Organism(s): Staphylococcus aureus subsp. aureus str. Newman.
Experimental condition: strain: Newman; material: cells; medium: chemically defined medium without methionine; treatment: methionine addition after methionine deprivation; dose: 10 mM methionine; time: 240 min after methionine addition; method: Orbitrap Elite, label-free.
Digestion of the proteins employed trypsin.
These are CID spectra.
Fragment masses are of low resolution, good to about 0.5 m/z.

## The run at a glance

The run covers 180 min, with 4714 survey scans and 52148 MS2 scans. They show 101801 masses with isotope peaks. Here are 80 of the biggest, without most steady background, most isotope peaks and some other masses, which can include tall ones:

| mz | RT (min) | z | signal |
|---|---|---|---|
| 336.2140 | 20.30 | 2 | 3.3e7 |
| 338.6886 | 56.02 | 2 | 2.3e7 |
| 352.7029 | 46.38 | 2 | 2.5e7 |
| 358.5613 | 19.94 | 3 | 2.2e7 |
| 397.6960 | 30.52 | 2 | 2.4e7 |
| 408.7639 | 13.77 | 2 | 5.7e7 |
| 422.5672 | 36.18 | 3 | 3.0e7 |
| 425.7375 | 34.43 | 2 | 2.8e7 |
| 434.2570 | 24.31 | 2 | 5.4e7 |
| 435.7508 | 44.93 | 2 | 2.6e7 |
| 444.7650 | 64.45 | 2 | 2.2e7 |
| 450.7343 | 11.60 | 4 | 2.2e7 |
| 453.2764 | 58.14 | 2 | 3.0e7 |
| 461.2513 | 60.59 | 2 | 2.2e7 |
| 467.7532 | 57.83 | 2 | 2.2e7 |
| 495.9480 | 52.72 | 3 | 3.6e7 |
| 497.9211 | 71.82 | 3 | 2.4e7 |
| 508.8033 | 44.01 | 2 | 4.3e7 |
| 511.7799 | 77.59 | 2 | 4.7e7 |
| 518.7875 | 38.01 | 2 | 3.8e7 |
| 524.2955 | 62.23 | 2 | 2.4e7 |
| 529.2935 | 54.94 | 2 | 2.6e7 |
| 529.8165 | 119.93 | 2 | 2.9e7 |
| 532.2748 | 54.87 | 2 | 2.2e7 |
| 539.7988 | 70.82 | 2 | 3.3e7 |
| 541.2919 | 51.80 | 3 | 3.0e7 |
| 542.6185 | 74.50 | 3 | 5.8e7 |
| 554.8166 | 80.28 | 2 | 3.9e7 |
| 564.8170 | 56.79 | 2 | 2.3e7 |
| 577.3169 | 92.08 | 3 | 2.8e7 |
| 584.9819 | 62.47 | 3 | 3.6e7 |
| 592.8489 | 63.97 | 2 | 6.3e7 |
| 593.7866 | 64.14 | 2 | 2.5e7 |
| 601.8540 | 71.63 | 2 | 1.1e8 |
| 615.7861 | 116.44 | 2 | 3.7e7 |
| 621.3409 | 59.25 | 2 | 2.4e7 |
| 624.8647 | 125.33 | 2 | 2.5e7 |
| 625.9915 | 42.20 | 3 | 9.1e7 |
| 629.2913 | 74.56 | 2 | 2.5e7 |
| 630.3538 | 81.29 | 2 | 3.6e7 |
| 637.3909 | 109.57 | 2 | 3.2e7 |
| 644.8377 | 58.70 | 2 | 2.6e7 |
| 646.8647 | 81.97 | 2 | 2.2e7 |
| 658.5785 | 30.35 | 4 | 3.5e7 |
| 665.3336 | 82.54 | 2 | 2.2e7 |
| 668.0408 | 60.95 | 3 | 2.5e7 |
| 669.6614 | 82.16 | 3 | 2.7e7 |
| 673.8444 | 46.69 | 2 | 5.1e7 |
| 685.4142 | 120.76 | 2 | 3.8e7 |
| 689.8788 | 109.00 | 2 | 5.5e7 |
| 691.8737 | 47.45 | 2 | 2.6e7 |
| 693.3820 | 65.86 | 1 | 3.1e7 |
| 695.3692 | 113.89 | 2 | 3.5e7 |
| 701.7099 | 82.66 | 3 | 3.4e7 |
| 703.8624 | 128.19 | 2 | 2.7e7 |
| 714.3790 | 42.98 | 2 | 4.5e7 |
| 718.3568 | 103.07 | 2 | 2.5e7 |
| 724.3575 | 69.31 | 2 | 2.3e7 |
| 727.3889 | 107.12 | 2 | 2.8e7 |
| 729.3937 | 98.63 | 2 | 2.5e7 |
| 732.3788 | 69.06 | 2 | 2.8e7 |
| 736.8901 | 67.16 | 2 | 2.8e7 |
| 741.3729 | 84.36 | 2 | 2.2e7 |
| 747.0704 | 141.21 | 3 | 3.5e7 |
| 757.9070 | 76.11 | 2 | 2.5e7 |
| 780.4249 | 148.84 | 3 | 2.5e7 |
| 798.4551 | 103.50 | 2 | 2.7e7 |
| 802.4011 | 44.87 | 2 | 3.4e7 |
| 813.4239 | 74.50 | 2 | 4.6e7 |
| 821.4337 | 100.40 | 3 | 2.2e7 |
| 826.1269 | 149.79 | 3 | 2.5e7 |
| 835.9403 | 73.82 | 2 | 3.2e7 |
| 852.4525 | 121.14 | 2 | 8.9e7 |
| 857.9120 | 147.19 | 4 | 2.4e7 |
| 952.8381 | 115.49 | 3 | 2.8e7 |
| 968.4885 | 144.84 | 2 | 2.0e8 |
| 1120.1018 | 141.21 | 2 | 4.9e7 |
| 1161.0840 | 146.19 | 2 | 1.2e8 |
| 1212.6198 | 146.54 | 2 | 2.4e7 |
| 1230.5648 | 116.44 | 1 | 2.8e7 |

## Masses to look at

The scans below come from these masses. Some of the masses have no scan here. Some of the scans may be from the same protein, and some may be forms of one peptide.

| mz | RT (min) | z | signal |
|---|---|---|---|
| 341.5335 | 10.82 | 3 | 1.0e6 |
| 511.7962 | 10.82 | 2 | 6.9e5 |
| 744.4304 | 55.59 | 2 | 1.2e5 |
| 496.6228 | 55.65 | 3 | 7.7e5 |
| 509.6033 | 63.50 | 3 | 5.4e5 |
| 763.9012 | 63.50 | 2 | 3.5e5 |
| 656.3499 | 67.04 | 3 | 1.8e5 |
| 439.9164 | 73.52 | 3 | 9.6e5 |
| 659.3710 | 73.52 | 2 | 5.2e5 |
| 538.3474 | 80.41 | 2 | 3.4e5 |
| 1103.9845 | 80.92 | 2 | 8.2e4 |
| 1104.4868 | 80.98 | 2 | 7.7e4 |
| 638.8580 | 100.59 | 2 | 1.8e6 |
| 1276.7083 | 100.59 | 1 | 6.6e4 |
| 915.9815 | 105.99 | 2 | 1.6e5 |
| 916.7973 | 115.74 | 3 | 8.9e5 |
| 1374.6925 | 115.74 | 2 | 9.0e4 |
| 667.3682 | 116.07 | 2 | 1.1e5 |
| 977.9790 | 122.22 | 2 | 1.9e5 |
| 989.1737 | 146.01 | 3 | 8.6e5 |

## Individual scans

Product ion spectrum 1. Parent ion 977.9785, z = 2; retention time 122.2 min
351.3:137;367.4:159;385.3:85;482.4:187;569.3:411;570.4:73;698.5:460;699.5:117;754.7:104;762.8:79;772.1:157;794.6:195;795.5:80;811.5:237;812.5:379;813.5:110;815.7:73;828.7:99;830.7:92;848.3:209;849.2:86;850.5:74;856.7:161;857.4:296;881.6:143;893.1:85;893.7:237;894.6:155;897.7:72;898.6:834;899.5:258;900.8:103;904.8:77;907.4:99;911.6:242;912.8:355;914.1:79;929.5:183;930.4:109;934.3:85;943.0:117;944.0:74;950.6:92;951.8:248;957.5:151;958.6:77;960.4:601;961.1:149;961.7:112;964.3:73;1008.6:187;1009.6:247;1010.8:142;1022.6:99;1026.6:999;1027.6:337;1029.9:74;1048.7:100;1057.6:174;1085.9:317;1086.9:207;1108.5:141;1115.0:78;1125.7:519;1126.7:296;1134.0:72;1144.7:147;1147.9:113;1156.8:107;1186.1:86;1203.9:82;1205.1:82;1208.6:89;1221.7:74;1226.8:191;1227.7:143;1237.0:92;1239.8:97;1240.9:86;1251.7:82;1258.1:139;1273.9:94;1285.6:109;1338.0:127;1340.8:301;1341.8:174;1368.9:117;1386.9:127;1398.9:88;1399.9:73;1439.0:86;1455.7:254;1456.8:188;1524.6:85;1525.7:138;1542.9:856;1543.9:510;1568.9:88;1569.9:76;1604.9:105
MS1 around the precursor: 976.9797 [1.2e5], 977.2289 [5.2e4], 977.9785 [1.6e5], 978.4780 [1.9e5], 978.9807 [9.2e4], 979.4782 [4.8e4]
Peak annotations: 351.3 y3; 385.3 a4; 482.4 b5-H2O or y4; 569.3 y5; 570.4 y5 13C; 698.5 y6; 699.5 y6 13C; 772.1 y14++; 811.5 y7; 812.5 b8-H2O; 828.7 y15++; 898.6 y8; 899.5 y8 13C; 911.6 b9-H2O; 929.5 b9; 930.4 b9 13C; 1008.6 y9-H2O; 1009.6 y9-NH3; 1010.8 y9-NH3 13C; 1026.6 y9; 1027.6 y9 13C; 1057.6 b10; 1125.7 y10; 1144.7 b11; 1226.8 y11; 1227.7 y11 13C; 1239.8 b12-H2O; 1240.9 b12-H2O 13C; 1340.8 y12; 1341.8 y12 13C; 1368.9 b13-H2O; 1386.9 b13; 1455.7 y13 or b14-H2O; 1542.9 y14; 1543.9 y14 13C; 1604.9 b15
Leading candidate: ELGISDNTVQSLESMGFK
Estimated probability: 99%
Protein: DEAD-box ATP-dependent RNA helicase CshA (cshA, Q99SH6)

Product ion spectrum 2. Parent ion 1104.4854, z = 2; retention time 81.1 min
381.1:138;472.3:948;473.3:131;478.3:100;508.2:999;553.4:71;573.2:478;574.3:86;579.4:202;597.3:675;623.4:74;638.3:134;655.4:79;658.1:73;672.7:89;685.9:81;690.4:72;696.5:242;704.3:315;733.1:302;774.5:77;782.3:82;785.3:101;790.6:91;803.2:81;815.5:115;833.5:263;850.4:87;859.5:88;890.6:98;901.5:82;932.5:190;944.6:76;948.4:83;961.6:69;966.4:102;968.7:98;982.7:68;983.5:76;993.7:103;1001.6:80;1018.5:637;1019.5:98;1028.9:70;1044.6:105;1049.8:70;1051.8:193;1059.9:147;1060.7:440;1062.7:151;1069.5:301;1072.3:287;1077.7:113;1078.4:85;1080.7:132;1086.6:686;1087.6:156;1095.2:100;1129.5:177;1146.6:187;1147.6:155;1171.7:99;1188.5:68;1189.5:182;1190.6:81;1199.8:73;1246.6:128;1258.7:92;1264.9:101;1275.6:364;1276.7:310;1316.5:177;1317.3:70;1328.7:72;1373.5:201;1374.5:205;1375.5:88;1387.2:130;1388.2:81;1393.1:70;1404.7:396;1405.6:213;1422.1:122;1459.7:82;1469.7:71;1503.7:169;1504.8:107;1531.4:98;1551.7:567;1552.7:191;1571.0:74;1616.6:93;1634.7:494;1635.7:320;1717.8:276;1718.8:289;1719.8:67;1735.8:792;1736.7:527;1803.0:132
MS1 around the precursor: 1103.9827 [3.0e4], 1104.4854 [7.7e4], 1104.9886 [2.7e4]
Peak annotations: 472.3 y4; 473.3 y4 13C; 573.2 y5; 574.3 y5 13C; 638.3 b5-H2O; 704.3 y6; 785.3 b6-H2O; 833.5 y7; 901.5 y15++; 932.5 b7; 961.6 y8; 1018.5 y9; 1019.5 y9 13C; 1095.2 p-H2O++; 1129.5 y10-NH3; 1146.6 y10; 1147.6 y10 13C; 1189.5 b9; 1190.6 b9 13C; 1246.6 b10; 1275.6 y11; 1276.7 y11 13C; 1374.5 b11; 1375.5 b11 13C; 1404.7 y12; 1405.6 y12 13C; 1503.7 b12; 1504.8 b12 13C; 1551.7 y13; 1552.7 y13 13C; 1616.6 b13-H2O; 1634.7 b13; 1635.7 b13 13C; 1717.8 b14-H2O; 1718.8 b14-H2O 13C; 1735.8 b14; 1736.7 b14 13C
Leading candidate: YIESYFEEQGQEMTPNNK picked at isotope +1
Estimated probability: 99%
Protein: Putative competence-damage inducible protein (cinA, A0A0H3K8B0)

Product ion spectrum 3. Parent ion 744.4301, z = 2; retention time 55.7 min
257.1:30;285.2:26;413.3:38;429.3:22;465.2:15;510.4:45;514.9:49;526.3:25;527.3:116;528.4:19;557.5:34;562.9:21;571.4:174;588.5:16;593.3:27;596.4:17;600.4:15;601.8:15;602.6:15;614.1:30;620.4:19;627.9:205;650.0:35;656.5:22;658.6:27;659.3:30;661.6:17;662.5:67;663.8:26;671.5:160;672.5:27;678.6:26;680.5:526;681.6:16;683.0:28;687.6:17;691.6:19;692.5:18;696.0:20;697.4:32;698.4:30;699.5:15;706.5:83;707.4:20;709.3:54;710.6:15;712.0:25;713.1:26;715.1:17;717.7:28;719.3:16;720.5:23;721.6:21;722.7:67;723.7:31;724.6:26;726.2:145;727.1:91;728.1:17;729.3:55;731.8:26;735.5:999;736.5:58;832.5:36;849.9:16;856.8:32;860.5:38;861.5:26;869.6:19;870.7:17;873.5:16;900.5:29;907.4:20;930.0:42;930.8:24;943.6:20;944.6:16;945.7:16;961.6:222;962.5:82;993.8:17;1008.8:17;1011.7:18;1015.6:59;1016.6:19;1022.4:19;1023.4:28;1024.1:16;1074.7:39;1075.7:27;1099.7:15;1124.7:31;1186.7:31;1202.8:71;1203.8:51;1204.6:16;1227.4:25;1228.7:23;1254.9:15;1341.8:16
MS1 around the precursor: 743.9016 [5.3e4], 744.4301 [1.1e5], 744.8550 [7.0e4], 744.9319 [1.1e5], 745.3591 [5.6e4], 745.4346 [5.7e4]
Peak annotations: 285.2 a2; 510.4 b4-NH3; 527.3 b4; 528.4 b4 13C; 571.4 b10++; 627.9 b11++; 656.5 b5; 671.5 b12++; 735.5 p-H2O++; 832.5 y8; 961.6 y9; 962.5 y9 13C; 1124.7 b10-NH3
Leading candidate: RRVDELTSALISK
Estimated probability: 99%
Protein: DEAD-box ATP-dependent RNA helicase CshA (cshA, Q99SH6)

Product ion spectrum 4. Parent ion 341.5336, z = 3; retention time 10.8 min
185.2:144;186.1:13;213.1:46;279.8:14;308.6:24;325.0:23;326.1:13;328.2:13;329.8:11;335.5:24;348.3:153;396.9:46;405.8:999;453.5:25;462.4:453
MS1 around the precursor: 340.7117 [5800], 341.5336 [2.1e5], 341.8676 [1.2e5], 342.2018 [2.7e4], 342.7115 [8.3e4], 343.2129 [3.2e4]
Peak annotations: 185.2 a2; 213.1 b2; 308.6 y7+++; 348.3 y5++; 396.9 y6-H2O++; 405.8 y6++; 453.5 y7-H2O++; 462.4 y7++
Leading candidate: VIDHLNRR
Estimated probability: 99%
Protein: DEAD-box ATP-dependent RNA helicase CshA (cshA, Q99SH6)

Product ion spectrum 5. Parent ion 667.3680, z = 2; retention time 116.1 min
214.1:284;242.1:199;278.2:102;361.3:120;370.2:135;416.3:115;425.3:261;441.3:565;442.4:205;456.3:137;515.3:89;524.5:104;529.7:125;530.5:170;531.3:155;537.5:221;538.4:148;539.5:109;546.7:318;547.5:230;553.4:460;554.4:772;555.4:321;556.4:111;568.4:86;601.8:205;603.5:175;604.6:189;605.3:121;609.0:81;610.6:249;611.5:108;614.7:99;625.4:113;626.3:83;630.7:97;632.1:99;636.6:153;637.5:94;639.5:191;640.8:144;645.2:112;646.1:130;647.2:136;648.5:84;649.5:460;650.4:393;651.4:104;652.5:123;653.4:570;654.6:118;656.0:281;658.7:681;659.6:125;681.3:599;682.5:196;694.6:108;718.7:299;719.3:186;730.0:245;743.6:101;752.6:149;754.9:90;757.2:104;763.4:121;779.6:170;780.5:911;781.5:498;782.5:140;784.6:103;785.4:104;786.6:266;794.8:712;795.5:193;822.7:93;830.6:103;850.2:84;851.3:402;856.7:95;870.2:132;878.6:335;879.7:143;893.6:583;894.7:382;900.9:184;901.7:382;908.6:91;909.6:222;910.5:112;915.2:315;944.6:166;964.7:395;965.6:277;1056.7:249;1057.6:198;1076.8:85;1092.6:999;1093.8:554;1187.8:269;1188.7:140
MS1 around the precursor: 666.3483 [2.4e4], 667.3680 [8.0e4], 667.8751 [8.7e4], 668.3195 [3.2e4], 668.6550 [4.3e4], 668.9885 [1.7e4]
Peak annotations: 214.1 a2; 242.1 b2; 278.2 y2; 370.2 b3; 425.3 y3; 441.3 b4; 442.4 b4 13C; 546.7 y9++; 553.4 y4; 554.4 b5; 555.4 b5 13C; 603.5 y10++; 653.4 b6; 654.6 b6 13C; 658.7 p-H2O++; 681.3 y5; 682.5 y5 13C; 763.4 y6-NH3 or b7-H2O; 780.5 y6; 893.6 y7; 894.7 y7 13C; 909.6 b8; 910.5 b8 13C; 964.7 y8; 965.6 y8 13C; 1092.6 y9; 1093.8 y9 13C
Leading candidate: [Carbamidomethyl]-AIQALVQQFMK
Estimated probability: 70%
Protein: DEAD-box ATP-dependent RNA helicase CshA (cshA, Q99SH6), if the peptide is right

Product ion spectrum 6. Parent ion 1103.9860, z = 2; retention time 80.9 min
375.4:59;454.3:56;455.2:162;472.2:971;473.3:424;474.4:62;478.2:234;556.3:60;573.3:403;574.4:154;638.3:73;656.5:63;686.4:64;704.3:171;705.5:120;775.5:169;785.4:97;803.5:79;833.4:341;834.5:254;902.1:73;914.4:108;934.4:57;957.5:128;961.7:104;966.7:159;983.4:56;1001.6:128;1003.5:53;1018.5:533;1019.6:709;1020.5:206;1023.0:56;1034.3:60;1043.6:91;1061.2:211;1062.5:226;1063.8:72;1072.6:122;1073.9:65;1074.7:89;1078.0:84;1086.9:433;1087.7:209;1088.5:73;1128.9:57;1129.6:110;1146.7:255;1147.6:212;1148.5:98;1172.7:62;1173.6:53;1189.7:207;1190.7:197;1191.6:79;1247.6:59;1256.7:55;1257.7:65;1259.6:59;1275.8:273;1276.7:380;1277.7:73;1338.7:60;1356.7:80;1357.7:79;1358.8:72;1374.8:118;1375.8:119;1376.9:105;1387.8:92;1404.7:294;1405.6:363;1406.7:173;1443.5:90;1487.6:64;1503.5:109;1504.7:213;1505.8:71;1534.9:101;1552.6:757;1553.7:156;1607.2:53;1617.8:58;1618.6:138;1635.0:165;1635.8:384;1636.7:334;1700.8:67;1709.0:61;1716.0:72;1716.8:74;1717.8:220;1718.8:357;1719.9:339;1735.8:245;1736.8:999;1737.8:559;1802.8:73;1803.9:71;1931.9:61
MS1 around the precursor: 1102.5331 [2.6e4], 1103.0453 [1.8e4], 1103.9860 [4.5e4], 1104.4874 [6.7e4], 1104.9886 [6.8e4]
Peak annotations: 375.4 y3; 454.3 y4-H2O; 455.2 y4-NH3; 472.2 y4; 473.3 y4 13C; 556.3 y5-NH3; 573.3 y5; 574.4 y5 13C; 656.5 b5; 686.4 y6-H2O; 704.3 y6; 775.5 a6; 785.4 b6-H2O; 803.5 b6; 833.4 y7; 914.4 b7-H2O; 961.7 y8; 1018.5 y9; 1043.6 b8-H2O; 1129.6 y10-NH3; 1146.7 y10; 1147.6 y10 13C; 1172.7 b9-NH3; 1173.6 b9-NH3 13C; 1189.7 b9; 1257.7 y11-H2O; 1275.8 y11; 1356.7 b11-H2O; 1374.8 b11; 1375.8 b11 13C; 1387.8 y12-NH3; 1404.7 y12; 1503.5 b12; 1617.8 b13-NH3; 1635.0 b13; 1717.8 b14-H2O; 1718.8 b14-NH3; 1719.9 b14-NH3 13C; 1735.8 b14
Leading candidate: YIESYFEEQGQEMTPNNK
Estimated probability: 99%
Protein: Putative competence-damage inducible protein (cinA, A0A0H3K8B0)

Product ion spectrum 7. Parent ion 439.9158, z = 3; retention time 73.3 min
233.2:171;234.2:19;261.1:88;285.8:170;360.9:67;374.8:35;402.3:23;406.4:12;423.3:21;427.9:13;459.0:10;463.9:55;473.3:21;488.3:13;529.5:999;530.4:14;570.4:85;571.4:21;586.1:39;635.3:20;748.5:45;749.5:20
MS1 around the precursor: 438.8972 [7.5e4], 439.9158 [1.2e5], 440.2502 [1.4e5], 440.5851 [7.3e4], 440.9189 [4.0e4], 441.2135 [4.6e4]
Peak annotations: 233.2 a2; 261.1 b2; 285.8 y5++; 374.8 b6++; 402.3 y3; 423.3 b7++; 463.9 y8++; 473.3 y4; 529.5 y9++; 570.4 y5; 571.4 y5 13C; 586.1 y10++; 635.3 b5; 748.5 b6; 749.5 b6 13C
Leading candidate: FIMDKIPAVQR
Estimated probability: 99%
Protein: DEAD-box ATP-dependent RNA helicase CshA (cshA, Q99SH6)

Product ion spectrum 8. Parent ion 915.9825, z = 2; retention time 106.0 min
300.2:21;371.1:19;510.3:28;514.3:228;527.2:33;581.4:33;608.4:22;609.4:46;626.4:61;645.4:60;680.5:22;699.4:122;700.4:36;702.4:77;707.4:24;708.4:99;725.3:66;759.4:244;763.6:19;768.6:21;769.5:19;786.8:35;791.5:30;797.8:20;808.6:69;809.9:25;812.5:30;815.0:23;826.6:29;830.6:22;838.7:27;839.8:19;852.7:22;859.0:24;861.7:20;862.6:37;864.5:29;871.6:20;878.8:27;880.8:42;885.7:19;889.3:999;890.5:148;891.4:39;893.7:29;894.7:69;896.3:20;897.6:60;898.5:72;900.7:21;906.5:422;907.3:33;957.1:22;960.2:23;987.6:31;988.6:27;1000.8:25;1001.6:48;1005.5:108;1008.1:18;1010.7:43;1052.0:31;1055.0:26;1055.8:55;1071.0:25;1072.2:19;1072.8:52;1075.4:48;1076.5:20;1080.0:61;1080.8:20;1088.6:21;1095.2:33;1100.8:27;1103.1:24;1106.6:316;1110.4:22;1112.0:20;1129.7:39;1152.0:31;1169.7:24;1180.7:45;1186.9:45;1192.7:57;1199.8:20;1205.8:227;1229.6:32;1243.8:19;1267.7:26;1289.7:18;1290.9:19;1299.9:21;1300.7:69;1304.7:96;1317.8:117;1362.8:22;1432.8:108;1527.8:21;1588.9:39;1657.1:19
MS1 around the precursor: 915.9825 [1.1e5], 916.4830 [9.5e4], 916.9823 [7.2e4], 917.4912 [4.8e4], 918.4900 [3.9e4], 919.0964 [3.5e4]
Peak annotations: 300.2 b3; 510.3 b5-NH3; 514.3 y4; 608.4 b6-H2O; 609.4 b6-NH3; 626.4 b6; 645.4 y5; 702.4 y6; 707.4 b7-H2O; 708.4 b7-NH3; 759.4 y7; 808.6 b8-H2O; 859.0 y16++; 906.5 y8; 987.6 y9-H2O; 1005.5 y9; 1072.8 b10; 1088.6 y10-H2O; 1106.6 y10; 1129.7 b11; 1169.7 b12-NH3; 1205.8 y11; 1300.7 b13-NH3; 1304.7 y12; 1317.8 b13; 1432.8 y13; 1527.8 b15; 1588.9 y15
Leading candidate: [Carbamidomethyl]-GQGVQVVTVFGGMPIER
Estimated probability: 80%
Protein: DEAD-box ATP-dependent RNA helicase CshA (cshA, Q99SH6), if the peptide is right

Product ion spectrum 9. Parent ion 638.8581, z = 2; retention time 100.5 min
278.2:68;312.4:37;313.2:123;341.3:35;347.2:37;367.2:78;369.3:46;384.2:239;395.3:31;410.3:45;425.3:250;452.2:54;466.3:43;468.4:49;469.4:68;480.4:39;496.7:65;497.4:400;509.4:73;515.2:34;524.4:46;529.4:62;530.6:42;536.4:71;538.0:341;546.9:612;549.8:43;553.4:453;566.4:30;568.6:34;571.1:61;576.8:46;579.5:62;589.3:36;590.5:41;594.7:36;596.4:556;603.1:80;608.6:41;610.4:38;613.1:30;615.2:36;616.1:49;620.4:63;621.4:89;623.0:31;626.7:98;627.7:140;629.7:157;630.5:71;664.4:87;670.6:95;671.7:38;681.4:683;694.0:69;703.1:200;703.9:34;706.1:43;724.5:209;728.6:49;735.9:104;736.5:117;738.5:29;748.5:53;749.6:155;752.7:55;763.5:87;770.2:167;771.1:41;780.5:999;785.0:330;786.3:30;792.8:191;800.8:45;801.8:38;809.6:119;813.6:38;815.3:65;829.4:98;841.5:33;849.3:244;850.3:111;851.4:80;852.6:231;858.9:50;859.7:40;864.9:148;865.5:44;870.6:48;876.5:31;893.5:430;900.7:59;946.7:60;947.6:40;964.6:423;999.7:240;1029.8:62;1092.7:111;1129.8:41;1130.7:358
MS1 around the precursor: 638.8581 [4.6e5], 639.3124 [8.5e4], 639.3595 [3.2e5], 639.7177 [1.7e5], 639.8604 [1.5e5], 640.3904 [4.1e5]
Peak annotations: 278.2 y2; 313.2 b3; 367.2 b4-NH3; 384.2 b4; 425.3 y3; 480.4 b5-NH3; 497.4 b5; 546.9 y9++; 553.4 y4; 596.4 b6; 664.4 y5-NH3; 681.4 y5; 724.5 b7; 780.5 y6; 852.6 b8; 893.5 y7; 964.6 y8; 999.7 b9; 1092.7 y9; 1130.7 b10
Leading candidate: AIQALVQQFMK
Estimated probability: 99%
Protein: DEAD-box ATP-dependent RNA helicase CshA (cshA, Q99SH6)

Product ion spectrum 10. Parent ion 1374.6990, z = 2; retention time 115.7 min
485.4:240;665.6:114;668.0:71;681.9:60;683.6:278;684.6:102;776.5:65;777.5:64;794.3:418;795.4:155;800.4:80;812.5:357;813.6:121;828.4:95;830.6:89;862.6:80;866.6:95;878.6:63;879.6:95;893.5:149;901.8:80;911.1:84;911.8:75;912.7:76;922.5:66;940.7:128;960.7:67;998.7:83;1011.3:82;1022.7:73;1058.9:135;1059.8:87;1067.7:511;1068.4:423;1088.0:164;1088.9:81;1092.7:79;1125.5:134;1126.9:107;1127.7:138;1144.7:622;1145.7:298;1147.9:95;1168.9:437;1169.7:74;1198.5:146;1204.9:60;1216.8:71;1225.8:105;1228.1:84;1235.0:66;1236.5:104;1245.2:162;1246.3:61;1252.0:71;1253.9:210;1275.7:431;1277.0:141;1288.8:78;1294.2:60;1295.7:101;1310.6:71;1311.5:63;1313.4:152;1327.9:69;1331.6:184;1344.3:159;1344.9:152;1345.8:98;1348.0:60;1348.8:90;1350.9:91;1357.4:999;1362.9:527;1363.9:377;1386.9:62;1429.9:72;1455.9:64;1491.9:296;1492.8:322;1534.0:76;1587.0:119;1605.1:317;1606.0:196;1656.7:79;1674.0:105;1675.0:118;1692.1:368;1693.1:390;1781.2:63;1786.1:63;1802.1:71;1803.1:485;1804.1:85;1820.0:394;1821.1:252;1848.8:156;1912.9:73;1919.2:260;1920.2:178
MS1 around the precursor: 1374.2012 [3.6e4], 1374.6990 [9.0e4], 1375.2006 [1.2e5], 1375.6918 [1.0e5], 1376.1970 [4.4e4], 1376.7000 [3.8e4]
Against scan 1, the neutral mass is about 793.44 Da heavier. Shared peaks include that scan's b13. Moved by the same mass: scan 1's y5 to 1362.9 (y12 here), y6 to 1491.9 (y13 here), y7 to 1605.1 (y14 here), y8 to 1692.1 (y15 here), y9 to 1820.0 (y16 here).
Peak annotations: 485.4 y4; 665.6 y6-H2O; 683.6 y6; 684.6 y6 13C; 812.5 b8-H2O or y7; 830.6 b8; 912.7 b9-NH3; 940.7 y8; 1067.7 y19++; 1125.5 y20++; 1127.7 b11-NH3 or y10-NH3; 1144.7 y10 or b11; 1168.9 y21++; 1253.9 y23++; 1275.7 y11; 1362.9 y12; 1363.9 y12 13C; 1386.9 b13; 1455.9 b14-H2O; 1491.9 y13; 1492.8 y13 13C; 1605.1 y14; 1606.0 y14 13C; 1674.0 y15-H2O; 1675.0 y15-NH3; 1692.1 y15; 1693.1 y15 13C; 1802.1 y16-H2O; 1820.0 y16; 1821.1 y16 13C; 1919.2 y17; 1920.2 y17 13C
Leading candidate: ELGISDNTVQSLESMGFKEPTPIQK
Estimated probability: 99%
Protein: DEAD-box ATP-dependent RNA helicase CshA (cshA, Q99SH6)

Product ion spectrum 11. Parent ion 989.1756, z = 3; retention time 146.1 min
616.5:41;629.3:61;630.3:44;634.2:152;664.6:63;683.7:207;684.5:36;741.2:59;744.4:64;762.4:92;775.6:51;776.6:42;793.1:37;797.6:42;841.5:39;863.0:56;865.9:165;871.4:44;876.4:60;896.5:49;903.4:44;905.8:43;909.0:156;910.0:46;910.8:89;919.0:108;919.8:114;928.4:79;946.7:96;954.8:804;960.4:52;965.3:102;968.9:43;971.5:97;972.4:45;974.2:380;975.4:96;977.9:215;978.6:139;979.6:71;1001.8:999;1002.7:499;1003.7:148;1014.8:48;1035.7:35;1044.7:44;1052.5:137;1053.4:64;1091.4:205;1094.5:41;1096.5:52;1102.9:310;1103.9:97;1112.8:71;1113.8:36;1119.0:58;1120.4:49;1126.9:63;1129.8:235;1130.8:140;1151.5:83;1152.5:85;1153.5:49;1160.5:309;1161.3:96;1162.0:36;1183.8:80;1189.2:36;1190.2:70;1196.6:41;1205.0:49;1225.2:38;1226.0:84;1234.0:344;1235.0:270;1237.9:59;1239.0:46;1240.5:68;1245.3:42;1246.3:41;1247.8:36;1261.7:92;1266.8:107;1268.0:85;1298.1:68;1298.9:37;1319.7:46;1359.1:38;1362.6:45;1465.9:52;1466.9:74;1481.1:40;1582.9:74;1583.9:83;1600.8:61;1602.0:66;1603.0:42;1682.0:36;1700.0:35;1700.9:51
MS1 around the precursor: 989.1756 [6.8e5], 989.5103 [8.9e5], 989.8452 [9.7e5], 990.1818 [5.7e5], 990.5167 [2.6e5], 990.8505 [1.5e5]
Peak annotations: 634.2 y11++; 683.7 y12++; 741.2 y13++; 762.4 b6; 775.6 y7; 797.6 y14++; 865.9 y22+++; 871.4 y15++; 928.4 y16++; 974.2 b16-H2O++; 1001.8 y9; 1002.7 y9 13C; 1052.5 y18++; 1102.9 y19++; 1112.8 y10-NH3; 1113.8 y10-NH3 13C; 1129.8 y10; 1130.8 y10 13C; 1160.5 y20++; 1234.0 y21++; 1266.8 y11; 1298.1 y22++; 1481.1 y13; 1600.8 b13; 1602.0 b13 13C; 1700.0 b14
Leading candidate: ELEKFDTFTNFLDVHQPELAIVFGR
Estimated probability: 99%
Protein: DEAD-box ATP-dependent RNA helicase CshA (cshA, Q99SH6)

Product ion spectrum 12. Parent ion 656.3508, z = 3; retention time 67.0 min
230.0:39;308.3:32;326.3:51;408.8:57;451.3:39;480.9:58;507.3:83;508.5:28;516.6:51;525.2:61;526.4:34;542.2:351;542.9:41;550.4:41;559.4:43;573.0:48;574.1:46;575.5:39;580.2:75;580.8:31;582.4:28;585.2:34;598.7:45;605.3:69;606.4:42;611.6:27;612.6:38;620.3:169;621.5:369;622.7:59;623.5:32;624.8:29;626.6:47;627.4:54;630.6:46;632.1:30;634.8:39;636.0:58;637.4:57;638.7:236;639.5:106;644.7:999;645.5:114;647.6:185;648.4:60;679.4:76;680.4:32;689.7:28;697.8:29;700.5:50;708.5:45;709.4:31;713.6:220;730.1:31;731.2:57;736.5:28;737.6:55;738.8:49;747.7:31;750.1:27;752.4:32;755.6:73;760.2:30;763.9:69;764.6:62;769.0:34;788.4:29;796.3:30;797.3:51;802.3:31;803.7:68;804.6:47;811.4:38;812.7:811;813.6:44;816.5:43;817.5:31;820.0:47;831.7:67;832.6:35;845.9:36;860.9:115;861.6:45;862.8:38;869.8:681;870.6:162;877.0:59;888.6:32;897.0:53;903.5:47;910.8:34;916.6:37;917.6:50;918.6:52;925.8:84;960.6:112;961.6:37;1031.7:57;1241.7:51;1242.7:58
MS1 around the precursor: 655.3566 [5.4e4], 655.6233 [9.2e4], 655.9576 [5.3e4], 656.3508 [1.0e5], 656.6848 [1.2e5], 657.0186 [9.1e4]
Peak annotations: 230.0 b2; 451.3 y3; 507.3 y9-H2O++; 542.2 b5 or y15+++; 550.4 y4; 621.5 y11++; 644.7 b13++; 679.4 y5; 680.4 y5 13C; 713.6 y13++; 812.7 y15++; 816.5 y6; 860.9 y16-NH3++ or y16-H2O++; 869.8 y16++; 903.5 y7; 960.6 y8; 961.6 y8 13C; 1241.7 y11
Leading candidate: QTNPTIAPLAGSHEVYIR
Estimated probability: 99%
Protein: Putative competence-damage inducible protein (cinA, A0A0H3K8B0)

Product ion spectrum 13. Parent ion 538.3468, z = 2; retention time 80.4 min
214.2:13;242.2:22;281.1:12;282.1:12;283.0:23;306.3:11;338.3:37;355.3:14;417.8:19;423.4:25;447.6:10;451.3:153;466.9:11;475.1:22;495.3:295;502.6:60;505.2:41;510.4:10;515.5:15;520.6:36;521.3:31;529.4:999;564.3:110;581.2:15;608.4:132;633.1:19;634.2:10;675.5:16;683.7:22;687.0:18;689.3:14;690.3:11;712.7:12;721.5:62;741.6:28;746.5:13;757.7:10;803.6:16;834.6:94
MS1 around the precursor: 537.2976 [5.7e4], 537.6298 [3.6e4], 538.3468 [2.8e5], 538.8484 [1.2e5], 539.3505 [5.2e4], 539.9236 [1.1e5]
Peak annotations: 242.2 b2; 338.3 b3-NH3; 451.3 b4-NH3; 495.3 y5; 529.4 p-H2O++; 564.3 b5-NH3; 608.4 y6; 721.5 y7; 834.6 y8
Leading candidate: QIILLPGPPK
Estimated probability: 90%
Protein: Putative competence-damage inducible protein (cinA, A0A0H3K8B0)

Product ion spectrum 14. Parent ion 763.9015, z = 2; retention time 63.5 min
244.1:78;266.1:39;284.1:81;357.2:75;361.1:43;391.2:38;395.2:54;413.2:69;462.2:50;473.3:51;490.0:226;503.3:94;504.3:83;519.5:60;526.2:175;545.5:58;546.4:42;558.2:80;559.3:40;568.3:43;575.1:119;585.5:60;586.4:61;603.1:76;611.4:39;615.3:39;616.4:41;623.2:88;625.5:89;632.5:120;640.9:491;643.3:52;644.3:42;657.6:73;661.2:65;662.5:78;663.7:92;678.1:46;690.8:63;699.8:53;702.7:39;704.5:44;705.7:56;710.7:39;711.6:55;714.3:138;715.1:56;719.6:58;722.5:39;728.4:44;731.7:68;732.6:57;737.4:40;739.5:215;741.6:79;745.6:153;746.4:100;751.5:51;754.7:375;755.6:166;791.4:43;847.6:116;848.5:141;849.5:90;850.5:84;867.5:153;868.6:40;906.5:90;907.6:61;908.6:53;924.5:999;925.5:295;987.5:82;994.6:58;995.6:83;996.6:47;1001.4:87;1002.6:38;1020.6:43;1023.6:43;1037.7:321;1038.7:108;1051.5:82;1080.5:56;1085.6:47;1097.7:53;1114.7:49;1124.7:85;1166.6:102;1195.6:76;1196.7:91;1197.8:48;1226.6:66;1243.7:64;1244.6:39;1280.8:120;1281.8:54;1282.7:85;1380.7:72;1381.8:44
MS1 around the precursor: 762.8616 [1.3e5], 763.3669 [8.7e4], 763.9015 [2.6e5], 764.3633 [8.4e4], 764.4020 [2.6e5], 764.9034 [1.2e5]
Peak annotations: 284.1 y2; 361.1 b3; 395.2 y3-H2O; 413.2 y3; 462.2 a4; 473.3 b4-NH3; 526.2 y4; 575.1 y10-H2O++; 585.5 b5-H2O; 586.4 b5-NH3; 625.5 y5; 640.9 y11++; 643.3 b6-NH3; 714.3 y12++; 722.5 y6-NH3; 739.5 y6; 754.7 p-H2O++; 867.5 y7; 868.6 y7 13C; 906.5 y8-H2O; 907.6 y8-H2O 13C; 924.5 y8; 925.5 y8 13C; 1001.4 b9; 1002.6 b9 13C; 1020.6 y9-NH3; 1037.7 y9; 1038.7 y9 13C; 1097.7 b10-NH3; 1114.7 b10; 1166.6 y10; 1226.6 b11-NH3; 1243.7 b11; 1244.6 b11 13C; 1280.8 y11; 1281.8 y11 13C; 1380.7 b12; 1381.8 b12 13C
Leading candidate: VFNEIGQNVLEHK
Estimated probability: 99%
Protein: Putative competence-damage inducible protein (cinA, A0A0H3K8B0)

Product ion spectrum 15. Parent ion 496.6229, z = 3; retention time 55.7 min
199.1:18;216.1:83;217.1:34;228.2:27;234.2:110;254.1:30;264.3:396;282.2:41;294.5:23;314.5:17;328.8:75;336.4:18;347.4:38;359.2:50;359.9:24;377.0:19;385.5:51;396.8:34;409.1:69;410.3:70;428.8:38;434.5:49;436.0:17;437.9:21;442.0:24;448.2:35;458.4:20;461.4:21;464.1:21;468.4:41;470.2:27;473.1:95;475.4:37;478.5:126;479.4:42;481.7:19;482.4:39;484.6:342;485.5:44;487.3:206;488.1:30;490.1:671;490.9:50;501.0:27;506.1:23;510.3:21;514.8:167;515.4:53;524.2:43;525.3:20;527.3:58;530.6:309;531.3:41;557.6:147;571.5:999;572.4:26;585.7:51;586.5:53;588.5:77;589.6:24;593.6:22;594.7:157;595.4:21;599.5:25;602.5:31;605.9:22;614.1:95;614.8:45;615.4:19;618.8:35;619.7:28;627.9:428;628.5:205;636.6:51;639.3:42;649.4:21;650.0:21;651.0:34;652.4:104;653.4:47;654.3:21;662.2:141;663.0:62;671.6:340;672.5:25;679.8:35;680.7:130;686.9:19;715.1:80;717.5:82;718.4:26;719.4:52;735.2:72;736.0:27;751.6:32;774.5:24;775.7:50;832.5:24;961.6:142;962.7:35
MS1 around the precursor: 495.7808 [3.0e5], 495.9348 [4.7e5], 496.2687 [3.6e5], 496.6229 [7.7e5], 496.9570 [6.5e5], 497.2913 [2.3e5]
Same neutral mass as scan 3, in a different charge state and at about the same time. Recurring here: that scan's b4, b10++, b11++, b12++, y8 and y9.
Peak annotations: 216.1 y2-H2O; 234.2 y2; 264.3 b4++; 514.8 b9++; 527.3 b4; 571.5 b10++; 627.9 b11++; 671.6 b12++; 719.4 y7; 832.5 y8; 961.6 y9; 962.7 y9 13C
Leading candidate: RRVDELTSALISK
Estimated probability: 99%
Protein: DEAD-box ATP-dependent RNA helicase CshA (cshA, Q99SH6)

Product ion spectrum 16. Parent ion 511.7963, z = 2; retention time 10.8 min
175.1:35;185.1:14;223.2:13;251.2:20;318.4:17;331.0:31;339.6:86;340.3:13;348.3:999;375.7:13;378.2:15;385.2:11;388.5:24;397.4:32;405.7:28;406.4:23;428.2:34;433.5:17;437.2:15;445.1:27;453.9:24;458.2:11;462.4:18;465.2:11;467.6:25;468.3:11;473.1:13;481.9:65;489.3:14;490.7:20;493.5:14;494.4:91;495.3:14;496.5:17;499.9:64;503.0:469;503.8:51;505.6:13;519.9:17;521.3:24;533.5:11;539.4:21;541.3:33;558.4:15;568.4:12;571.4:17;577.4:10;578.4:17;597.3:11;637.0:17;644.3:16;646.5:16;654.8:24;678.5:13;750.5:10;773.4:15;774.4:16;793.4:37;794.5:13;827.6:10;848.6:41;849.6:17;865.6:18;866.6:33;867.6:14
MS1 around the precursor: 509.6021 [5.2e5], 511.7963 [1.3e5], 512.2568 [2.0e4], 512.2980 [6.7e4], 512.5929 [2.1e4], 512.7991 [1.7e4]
Peak annotations: 175.1 y1; 331.0 y2; 339.6 y5-NH3++ or y5-H2O++; 348.3 y5++; 405.7 y6++; 428.2 y3-NH3; 445.1 y3; 503.0 p-H2O++; 541.3 y4-NH3; 793.4 y6-NH3; 794.5 y6-NH3 13C; 848.6 b7; 849.6 b7 13C
Leading candidate: VIDHLNRR
Estimated probability: 99%
Protein: DEAD-box ATP-dependent RNA helicase CshA (cshA, Q99SH6)

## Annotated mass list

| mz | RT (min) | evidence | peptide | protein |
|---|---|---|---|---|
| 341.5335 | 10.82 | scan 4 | VIDHLNRR | cshA |
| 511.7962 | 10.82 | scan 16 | VIDHLNRR | cshA |
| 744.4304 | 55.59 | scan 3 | RRVDELTSALISK | cshA |
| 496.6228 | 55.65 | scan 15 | RRVDELTSALISK | cshA |
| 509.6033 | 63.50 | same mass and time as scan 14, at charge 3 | VFNEIGQNVLEHK | cinA |
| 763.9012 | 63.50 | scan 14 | VFNEIGQNVLEHK | cinA |
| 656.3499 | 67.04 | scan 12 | QTNPTIAPLAGSHEVYIR | cinA |
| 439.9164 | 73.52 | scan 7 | FIMDKIPAVQR | cshA |
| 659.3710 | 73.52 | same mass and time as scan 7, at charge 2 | FIMDKIPAVQR | cshA |
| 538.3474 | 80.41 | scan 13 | QIILLPGPPK | cinA |
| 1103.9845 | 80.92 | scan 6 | YIESYFEEQGQEMTPNNK | cinA |
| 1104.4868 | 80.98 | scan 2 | YIESYFEEQGQEMTPNNK picked at isotope +1 | cinA |
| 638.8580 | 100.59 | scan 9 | AIQALVQQFMK | cshA |
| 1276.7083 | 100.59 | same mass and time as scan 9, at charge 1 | AIQALVQQFMK | cshA |
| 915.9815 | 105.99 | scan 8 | [Carbamidomethyl]-GQGVQVVTVFGGMPIER (uncertain) | cshA, if the peptide is right |
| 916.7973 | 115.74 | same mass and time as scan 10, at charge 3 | ELGISDNTVQSLESMGFKEPTPIQK | cshA |
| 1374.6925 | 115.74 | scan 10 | ELGISDNTVQSLESMGFKEPTPIQK | cshA |
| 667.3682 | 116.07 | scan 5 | [Carbamidomethyl]-AIQALVQQFMK (uncertain) | cshA, if the peptide is right |
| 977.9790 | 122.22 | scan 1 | ELGISDNTVQSLESMGFK | cshA |
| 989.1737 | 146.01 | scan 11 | ELEKFDTFTNFLDVHQPELAIVFGR | cshA |

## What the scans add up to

- Scans 1, 3, 4, 7, 9, 10, 11, 15 and 16: 7 peptides of DEAD-box ATP-dependent RNA helicase CshA (cshA, Q99SH6). These scans cover residues 6-30, 130-137, 166-176, 188-198, 224-248 and 251-263 of its 506 residues. Scans 5 and 8 may belong here too.
- Scans 2, 6, 12, 13 and 14: 4 peptides of Putative competence-damage inducible protein (cinA, A0A0H3K8B0). These scans cover residues 28-40, 98-115, 145-154 and 201-218 of its 383 residues.